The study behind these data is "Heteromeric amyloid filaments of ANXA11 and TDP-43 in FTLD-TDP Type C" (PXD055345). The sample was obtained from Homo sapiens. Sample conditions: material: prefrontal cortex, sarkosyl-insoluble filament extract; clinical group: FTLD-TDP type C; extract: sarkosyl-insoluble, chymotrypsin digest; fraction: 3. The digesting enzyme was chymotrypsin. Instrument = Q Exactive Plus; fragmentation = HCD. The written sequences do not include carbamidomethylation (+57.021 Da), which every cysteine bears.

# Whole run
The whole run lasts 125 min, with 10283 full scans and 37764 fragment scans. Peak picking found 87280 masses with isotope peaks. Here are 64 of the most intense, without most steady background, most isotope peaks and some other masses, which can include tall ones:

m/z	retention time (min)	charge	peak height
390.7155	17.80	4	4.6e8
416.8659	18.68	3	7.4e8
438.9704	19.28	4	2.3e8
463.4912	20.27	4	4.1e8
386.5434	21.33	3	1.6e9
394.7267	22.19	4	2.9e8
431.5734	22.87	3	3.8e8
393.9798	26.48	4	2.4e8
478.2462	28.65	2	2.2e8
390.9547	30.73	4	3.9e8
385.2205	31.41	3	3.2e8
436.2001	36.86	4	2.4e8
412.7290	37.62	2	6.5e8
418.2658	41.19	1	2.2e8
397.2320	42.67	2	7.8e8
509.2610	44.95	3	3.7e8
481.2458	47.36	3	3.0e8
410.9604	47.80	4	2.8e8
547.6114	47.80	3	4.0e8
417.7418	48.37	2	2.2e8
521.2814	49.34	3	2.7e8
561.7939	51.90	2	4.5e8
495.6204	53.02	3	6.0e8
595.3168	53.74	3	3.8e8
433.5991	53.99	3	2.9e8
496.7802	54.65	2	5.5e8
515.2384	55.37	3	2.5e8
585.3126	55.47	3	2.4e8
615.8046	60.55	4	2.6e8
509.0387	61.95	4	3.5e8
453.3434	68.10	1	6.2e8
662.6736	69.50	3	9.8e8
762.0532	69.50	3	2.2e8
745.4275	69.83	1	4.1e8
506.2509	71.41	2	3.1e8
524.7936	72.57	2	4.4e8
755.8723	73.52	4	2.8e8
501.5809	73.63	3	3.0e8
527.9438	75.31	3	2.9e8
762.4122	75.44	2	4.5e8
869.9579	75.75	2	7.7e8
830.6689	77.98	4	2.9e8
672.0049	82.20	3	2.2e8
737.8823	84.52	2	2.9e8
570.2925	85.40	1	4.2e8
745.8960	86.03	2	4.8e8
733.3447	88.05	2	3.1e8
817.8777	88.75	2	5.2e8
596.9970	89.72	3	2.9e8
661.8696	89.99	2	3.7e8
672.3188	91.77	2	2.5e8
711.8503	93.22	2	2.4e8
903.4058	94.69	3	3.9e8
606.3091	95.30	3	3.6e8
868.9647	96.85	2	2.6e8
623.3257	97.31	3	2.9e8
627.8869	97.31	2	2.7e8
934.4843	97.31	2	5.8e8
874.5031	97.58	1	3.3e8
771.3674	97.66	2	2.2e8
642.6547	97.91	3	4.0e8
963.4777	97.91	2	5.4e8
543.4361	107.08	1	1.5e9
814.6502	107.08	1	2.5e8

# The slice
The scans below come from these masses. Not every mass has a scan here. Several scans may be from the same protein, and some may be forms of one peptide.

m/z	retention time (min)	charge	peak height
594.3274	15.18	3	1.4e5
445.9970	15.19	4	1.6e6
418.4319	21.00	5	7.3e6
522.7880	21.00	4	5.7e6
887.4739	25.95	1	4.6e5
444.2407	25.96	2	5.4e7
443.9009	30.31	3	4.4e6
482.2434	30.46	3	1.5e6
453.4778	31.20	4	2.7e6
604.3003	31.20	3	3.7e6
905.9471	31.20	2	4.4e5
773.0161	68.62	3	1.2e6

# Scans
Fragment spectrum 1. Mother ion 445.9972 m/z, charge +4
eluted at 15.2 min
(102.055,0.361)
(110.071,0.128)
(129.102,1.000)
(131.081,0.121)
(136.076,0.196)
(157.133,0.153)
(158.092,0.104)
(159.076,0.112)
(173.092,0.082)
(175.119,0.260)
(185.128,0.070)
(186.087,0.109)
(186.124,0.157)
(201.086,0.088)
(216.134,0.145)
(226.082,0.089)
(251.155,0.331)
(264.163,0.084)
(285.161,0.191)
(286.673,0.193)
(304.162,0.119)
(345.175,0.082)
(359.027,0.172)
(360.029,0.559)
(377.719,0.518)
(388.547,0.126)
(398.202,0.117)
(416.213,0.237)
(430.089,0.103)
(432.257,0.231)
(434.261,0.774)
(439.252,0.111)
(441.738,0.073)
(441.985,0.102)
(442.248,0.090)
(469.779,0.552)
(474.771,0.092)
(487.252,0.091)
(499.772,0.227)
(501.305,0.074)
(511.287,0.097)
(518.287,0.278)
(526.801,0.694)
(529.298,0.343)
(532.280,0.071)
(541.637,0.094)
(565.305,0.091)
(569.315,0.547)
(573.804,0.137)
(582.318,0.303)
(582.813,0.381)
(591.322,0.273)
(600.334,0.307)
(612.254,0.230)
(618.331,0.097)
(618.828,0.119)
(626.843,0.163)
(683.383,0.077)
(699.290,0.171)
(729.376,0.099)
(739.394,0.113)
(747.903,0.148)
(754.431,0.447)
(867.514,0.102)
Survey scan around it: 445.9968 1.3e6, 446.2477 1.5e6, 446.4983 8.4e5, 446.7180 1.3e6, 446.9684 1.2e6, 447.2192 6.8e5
Fragment matches:
175.119 → y1
304.162 → y2
432.257 → y3
569.315 → y4
285.161 → y4 2+
754.431 → y6
377.719 → y6 2+
867.514 → y7
434.261 → y7 2+
469.779 → y8 2+
526.801 → y9 2+
591.322 → y10 2+
626.843 → y11 2+
683.383 → y12 2+
747.903 → y13 2+
541.637 → y14 3+
159.076 → b2
416.213 → b4
529.298 → b5
600.334 → b6
729.376 → b7
158.092 → y1-NH3
518.287 → y9-NH3 2+
582.813 → y10-NH3 2+
618.331 → y11-NH3 2+
739.394 → y13-NH3 2+
398.202 → b4-H2O
511.287 → b5-H2O
582.318 → b6-H2O
131.081 → a2
501.305 → a5
441.738 → p-NH3 4+
157.133 → int IA-CO
173.092 → int AE-CO
185.128 → int IA
186.087 → int NA
186.124 → int GK
201.086 → int AE
216.134 → int SK
345.175 → int SKE
102.055 → imm(E)
110.071 → imm(H)
441.985 → p-NH3 4+ isotope
618.828 → y11-NH3 2+ isotope
Best match: ASKEIAENALGKHKER
Confidence: very strong, 99%
From: Heterogeneous nuclear ribonucleoprotein H3 (HNRNPH3, P31942)

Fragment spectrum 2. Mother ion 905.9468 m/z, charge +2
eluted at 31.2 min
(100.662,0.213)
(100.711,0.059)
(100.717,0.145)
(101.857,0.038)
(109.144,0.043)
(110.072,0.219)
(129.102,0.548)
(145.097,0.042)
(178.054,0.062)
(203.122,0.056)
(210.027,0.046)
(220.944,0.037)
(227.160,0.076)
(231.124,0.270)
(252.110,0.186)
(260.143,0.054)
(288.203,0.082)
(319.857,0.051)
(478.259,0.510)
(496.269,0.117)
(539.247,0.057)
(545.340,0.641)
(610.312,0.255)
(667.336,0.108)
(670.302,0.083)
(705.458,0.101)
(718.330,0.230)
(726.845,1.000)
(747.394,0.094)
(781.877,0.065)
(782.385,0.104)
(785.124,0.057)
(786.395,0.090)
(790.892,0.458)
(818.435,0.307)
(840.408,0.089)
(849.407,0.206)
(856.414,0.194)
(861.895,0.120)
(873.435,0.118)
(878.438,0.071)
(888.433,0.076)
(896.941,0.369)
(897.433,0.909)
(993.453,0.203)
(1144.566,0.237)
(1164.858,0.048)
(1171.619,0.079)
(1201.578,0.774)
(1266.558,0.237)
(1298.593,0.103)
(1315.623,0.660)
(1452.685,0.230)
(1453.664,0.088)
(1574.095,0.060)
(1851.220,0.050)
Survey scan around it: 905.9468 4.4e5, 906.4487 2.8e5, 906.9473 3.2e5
Fragment matches:
288.203 → y2
545.340 → y5
747.394 → y7
818.435 → y8
1144.566 → y11
1201.578 → y12
1315.623 → y13
1452.685 → y14
726.845 → y14 2+
790.892 → y15 2+
856.414 → y16 2+
496.269 → b4
610.312 → b5
667.336 → b6
878.438 → b8
993.453 → b9
1266.558 → b12
840.408 → b16 2+
1298.593 → y13-NH3
718.330 → y14-NH3 2+
781.877 → y15-H2O 2+
782.385 → y15-NH3 2+
478.259 → b4-H2O
203.122 → a2
896.941 → p-H2O 2+
897.433 → p-NH3 2+
252.110 → int HN
260.143 → int MK
110.072 → imm(H)
Best match: VMKHNGPNDASDGTVRL
Confidence: very strong, 99%
From: Heterogeneous nuclear ribonucleoprotein H3 (HNRNPH3, P31942)

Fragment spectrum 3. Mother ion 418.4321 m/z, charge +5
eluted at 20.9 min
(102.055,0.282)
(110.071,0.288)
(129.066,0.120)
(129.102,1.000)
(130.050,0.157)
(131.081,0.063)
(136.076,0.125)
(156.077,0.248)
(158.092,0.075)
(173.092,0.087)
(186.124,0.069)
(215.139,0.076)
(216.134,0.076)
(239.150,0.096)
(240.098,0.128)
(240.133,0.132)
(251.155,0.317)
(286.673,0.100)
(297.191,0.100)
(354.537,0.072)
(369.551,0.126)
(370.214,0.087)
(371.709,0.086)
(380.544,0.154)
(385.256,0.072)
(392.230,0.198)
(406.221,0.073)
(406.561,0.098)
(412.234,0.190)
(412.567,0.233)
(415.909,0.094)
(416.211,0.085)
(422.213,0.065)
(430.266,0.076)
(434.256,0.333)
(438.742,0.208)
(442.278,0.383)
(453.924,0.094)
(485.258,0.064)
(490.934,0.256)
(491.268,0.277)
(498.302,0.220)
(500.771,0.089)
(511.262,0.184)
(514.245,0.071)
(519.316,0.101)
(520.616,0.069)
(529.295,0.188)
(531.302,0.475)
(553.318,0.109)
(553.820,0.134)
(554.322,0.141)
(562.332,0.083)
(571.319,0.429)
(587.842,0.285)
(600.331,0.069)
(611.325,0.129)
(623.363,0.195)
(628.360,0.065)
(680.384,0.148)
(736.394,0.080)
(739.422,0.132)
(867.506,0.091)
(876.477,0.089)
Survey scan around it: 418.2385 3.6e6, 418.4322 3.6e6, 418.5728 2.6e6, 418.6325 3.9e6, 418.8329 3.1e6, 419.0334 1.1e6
Relative to scan 1, this peptide measures about 307.16 Da heavier. Shared peaks include that scan's b4, b5 and b6. Shifted by that mass, divided by the ion's charge: scan 1's y2 to 611.325 (y5 here), y3 to 739.422 (y6 here), y4 to 876.477 (y7 here), y4 2+ to 438.742 (y7 2+ here), y6 2+ to 531.302 (y9 2+ here).
Fragment matches:
156.077 → y1
611.325 → y5
739.422 → y6
370.214 → y6 2+
876.477 → y7
438.742 → y7 2+
531.302 → y9 2+
354.537 → y9 3+
587.842 → y10 2+
392.230 → y10 3+
623.363 → y11 2+
415.909 → y11 3+
680.384 → y12 2+
453.924 → y12 3+
520.616 → y14 3+
416.211 → b4
529.295 → b5
600.331 → b6
422.213 → b8 2+
736.394 → y13-NH3 2+
131.081 → a2
102.055 → imm(E)
110.071 → imm(H)
Best match: ASKEIAENALGKHKERIGH
Confidence: very strong, 99%
From: Heterogeneous nuclear ribonucleoprotein H3 (HNRNPH3, P31942)

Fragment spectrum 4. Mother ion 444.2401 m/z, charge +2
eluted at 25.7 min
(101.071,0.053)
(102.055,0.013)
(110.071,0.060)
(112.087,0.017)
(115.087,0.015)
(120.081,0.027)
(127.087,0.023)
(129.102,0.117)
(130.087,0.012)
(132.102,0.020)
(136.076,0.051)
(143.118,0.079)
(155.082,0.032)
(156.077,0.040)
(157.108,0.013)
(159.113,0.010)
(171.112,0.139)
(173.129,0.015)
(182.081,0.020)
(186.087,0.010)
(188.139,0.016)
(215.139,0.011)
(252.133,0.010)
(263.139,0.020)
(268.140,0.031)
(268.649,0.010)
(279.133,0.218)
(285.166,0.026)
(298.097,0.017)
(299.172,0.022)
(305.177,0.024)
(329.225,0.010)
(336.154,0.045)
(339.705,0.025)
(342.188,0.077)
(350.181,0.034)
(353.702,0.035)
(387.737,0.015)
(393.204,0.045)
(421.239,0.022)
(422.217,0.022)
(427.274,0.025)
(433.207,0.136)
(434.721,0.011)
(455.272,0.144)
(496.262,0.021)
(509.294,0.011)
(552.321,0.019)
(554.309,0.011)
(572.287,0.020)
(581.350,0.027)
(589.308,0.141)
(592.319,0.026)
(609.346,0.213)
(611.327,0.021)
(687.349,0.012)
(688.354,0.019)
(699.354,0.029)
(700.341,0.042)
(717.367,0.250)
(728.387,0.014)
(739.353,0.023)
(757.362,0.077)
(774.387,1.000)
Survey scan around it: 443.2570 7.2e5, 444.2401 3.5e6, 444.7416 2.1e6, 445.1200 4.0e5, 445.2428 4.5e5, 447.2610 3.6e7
Fragment matches:
182.081 → y1
279.133 → y2
336.154 → y3
433.207 → y4
589.308 → y5
717.367 → y6
774.387 → y7
171.112 → b2
299.172 → b3
455.272 → b4
552.321 → b5
609.346 → b6
305.177 → b6 2+
353.702 → b7 2+
572.287 → y5-NH3
700.341 → y6-NH3
757.362 → y7-NH3
592.319 → b6-NH3
143.118 → a2
427.274 → a4
581.350 → a6
127.087 → int PG-CO
155.082 → int PG
186.087 → int GQ
252.133 → int PGP
285.166 → int QR
342.188 → int GQR
101.071 → imm(Q)
112.087 → imm(R-NH3)
136.076 → imm(Y)
Best match: LGQRPGPY
Confidence: very strong, 99%
From: Heterogeneous nuclear ribonucleoprotein H3 (HNRNPH3, P31942)

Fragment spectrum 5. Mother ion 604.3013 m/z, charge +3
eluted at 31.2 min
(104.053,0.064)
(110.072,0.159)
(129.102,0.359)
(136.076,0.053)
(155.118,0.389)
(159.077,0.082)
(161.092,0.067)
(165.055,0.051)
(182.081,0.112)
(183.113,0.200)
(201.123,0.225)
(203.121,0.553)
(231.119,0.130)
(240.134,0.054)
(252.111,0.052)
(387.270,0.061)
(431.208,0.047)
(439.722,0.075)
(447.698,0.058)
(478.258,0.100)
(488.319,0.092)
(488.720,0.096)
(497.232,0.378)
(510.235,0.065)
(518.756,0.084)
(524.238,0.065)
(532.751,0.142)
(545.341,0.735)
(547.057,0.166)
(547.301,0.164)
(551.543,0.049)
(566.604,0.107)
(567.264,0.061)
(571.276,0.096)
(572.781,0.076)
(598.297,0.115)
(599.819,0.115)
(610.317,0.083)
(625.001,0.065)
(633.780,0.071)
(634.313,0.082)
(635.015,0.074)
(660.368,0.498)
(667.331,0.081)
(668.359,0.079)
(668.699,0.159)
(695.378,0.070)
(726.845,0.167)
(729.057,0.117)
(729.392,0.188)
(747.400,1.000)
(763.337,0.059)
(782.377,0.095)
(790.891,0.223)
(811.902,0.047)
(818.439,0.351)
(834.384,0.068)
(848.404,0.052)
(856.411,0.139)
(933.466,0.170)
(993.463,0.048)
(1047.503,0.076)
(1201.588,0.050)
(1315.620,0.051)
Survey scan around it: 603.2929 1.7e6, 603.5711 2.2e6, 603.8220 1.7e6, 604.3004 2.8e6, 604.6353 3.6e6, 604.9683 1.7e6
The same neutral mass as scan 2, at another charge and at about the same time. Recurring here: scan 2's y5, y7, y8, y12, y13, y14 2+, y15 2+ and y16 2+.
Fragment matches:
387.270 → y3
488.319 → y4
545.341 → y5
660.368 → y6
747.400 → y7
818.439 → y8
933.466 → y9
1047.503 → y10
572.781 → y11 2+
1201.588 → y12
1315.620 → y13
726.845 → y14 2+
790.891 → y15 2+
856.411 → y16 2+
571.276 → y16 3+
231.119 → b2
610.317 → b5
667.331 → b6
439.722 → b8 2+
993.463 → b9
497.232 → b9 2+
532.751 → b10 2+
633.780 → b12 2+
729.392 → y7-H2O
782.377 → y15-NH3 2+
478.258 → b4-H2O
431.208 → b8-NH3 2+
488.720 → b9-NH3 2+
524.238 → b10-NH3 2+
567.264 → b11-H2O 2+
203.121 → a2
598.297 → p-H2O 3+
159.077 → int AS
183.113 → int TV-H2O
201.123 → int TV
252.111 → int HN
104.053 → imm(M)
110.072 → imm(H)
Best match: VMKHNGPNDASDGTVRL
Confidence: very strong, 99%
From: Heterogeneous nuclear ribonucleoprotein H3 (HNRNPH3, P31942)

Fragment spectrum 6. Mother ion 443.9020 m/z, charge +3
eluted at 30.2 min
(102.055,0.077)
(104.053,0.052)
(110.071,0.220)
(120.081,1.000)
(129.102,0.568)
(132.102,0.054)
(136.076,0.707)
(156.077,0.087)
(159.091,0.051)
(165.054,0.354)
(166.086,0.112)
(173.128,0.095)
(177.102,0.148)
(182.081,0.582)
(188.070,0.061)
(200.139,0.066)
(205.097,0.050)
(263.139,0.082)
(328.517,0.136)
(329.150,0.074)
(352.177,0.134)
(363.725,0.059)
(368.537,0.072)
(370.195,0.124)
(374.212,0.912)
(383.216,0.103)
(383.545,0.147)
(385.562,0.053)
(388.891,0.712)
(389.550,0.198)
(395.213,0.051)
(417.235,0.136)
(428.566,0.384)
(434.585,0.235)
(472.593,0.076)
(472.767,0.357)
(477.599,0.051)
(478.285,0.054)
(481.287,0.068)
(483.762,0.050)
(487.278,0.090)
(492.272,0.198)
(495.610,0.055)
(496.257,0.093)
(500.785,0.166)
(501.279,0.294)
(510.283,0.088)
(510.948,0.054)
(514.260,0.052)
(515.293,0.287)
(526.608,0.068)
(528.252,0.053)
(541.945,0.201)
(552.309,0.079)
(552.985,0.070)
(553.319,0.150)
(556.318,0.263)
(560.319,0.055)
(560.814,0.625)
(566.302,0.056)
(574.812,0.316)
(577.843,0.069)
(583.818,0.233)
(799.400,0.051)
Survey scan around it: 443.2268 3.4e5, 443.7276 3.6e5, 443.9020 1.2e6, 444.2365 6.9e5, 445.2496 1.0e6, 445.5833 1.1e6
Fragment matches:
182.081 → y1
329.150 → y2
514.260 → y4
487.278 → b4
352.177 → b6 2+
472.767 → b8 2+
501.279 → b9 2+
574.812 → b10 2+
496.257 → y4-H2O
799.400 → b7-NH3
492.272 → b9-H2O 2+
566.302 → b10-NH3 2+
102.055 → imm(E)
120.081 → imm(F)
136.076 → imm(Y)
Best match: RSSRSEIKGFY
Confidence: very strong, 99%
From: Heterogeneous nuclear ribonucleoprotein H3 (HNRNPH3, P31942)

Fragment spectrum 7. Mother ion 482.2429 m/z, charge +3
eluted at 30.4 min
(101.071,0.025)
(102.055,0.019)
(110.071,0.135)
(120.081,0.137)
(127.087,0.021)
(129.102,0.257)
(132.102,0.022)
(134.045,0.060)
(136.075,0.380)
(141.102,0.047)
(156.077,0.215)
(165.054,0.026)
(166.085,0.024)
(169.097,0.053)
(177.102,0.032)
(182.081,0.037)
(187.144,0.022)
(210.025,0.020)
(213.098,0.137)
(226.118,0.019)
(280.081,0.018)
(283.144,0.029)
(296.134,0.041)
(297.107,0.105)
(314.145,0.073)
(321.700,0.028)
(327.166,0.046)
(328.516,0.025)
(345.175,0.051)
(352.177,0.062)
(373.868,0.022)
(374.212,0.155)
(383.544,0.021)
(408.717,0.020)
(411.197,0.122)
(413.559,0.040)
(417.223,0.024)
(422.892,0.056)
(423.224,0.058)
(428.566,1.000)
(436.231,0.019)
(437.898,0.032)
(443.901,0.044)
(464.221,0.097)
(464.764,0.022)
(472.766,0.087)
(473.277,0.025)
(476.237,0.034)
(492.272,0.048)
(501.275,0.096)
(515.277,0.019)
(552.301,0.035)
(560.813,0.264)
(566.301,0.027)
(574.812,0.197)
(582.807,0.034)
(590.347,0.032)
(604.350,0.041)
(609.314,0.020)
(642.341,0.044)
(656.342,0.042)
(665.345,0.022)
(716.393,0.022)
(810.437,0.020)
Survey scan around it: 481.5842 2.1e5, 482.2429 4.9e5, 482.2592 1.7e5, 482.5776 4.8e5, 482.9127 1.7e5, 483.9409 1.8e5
Against scan 6, this peptide measures about 115.02 Da heavier. The peaks in common include that scan's b6 2+, b8 2+, b9 2+ and b10 2+. Moved by the same mass: scan 6's y1 to 297.107 (y2 here).
Fragment matches:
134.045 → y1
297.107 → y2
352.177 → b6 2+
408.717 → b7 2+
472.766 → b8 2+
501.275 → b9 2+
574.812 → b10 2+
656.342 → b11 2+
314.145 → b3-NH3
492.272 → b9-H2O 2+
566.301 → b10-NH3 2+
476.237 → p-H2O 3+
102.055 → imm(E)
120.081 → imm(F)
136.075 → imm(Y)
Best match: RSSRSEIKGFYD
Confidence: very strong, 99%
From: Heterogeneous nuclear ribonucleoprotein H3 (HNRNPH3, P31942)

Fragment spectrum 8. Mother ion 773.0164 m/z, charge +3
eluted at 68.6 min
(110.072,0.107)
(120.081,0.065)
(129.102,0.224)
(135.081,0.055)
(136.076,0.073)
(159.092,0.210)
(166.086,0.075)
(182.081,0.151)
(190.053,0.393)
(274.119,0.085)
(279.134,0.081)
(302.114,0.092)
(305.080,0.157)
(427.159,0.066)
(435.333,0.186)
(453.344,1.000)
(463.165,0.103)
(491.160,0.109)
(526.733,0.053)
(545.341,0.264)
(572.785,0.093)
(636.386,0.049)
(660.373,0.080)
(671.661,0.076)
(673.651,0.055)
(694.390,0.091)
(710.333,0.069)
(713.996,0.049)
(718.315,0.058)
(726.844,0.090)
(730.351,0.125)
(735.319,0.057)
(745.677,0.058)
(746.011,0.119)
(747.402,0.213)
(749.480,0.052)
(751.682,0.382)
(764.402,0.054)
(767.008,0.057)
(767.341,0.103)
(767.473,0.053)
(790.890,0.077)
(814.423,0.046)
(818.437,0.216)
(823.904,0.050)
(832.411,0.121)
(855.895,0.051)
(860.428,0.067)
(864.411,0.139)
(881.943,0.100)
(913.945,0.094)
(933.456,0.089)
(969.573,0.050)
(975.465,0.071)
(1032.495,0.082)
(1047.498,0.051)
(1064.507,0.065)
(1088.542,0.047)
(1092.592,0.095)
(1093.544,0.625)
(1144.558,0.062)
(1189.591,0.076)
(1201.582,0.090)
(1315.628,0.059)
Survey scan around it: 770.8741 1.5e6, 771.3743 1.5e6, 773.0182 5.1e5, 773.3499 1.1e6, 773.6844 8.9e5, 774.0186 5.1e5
Relative to scan 5, the neutral mass is about 506.15 Da heavier. Recurring here: that scan's y8, y9, y10, y11 2+, y12, y13, y14 2+ and y15 2+.
Fragment matches:
545.341 → y5
660.373 → y6
747.402 → y7
818.437 → y8
933.456 → y9
1047.498 → y10
1144.558 → y11
572.785 → y11 2+
1201.582 → y12
1315.628 → y13
726.844 → y14 2+
790.890 → y15 2+
864.411 → y16 2+
913.945 → y17 2+
671.661 → y18 3+
1064.507 → y19 2+
190.053 → b1
305.080 → b2
491.160 → b3
832.411 → y16-CH4SO 2+
855.895 → y16-NH3 2+
881.943 → y17-CH4SO 2+
1032.495 → y19-CH4SO 2+
427.159 → b3-CH4SO
463.165 → a3
751.682 → p-CH4SO 3+
767.008 → p-H2O 3+
767.341 → p-NH3 3+
110.072 → imm(H)
159.092 → imm(W)
Best match: [Acetyl]-M[Oxidation]DWVM[Oxidation]KHNGPNDASDGTVRL
Confidence: very strong, 99%
From: Heterogeneous nuclear ribonucleoprotein H3 (HNRNPH3, P31942)

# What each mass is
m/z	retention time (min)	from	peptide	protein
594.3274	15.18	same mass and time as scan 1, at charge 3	ASKEIAENALGKHKER	HNRNPH3
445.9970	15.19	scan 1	ASKEIAENALGKHKER	HNRNPH3
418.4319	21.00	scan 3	ASKEIAENALGKHKERIGH	HNRNPH3
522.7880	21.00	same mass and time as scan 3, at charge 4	ASKEIAENALGKHKERIGH	HNRNPH3
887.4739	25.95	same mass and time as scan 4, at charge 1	LGQRPGPY	HNRNPH3
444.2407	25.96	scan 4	LGQRPGPY	HNRNPH3
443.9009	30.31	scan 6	RSSRSEIKGFY	HNRNPH3
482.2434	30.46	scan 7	RSSRSEIKGFYD	HNRNPH3
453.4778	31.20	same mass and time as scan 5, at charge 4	VMKHNGPNDASDGTVRL	HNRNPH3
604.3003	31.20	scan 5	VMKHNGPNDASDGTVRL	HNRNPH3
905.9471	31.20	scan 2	VMKHNGPNDASDGTVRL	HNRNPH3
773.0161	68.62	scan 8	[Acetyl]-M[Oxidation]DWVM[Oxidation]KHNGPNDASDGTVRL	HNRNPH3

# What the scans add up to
- Scans 1, 2, 3, 4, 5, 6, 7 and 8: 7 peptides of Heterogeneous nuclear ribonucleoprotein H3 (HNRNPH3, P31942). These scans cover residues 1-20, 65-83, 90-101 and 107-114 of its 346 residues.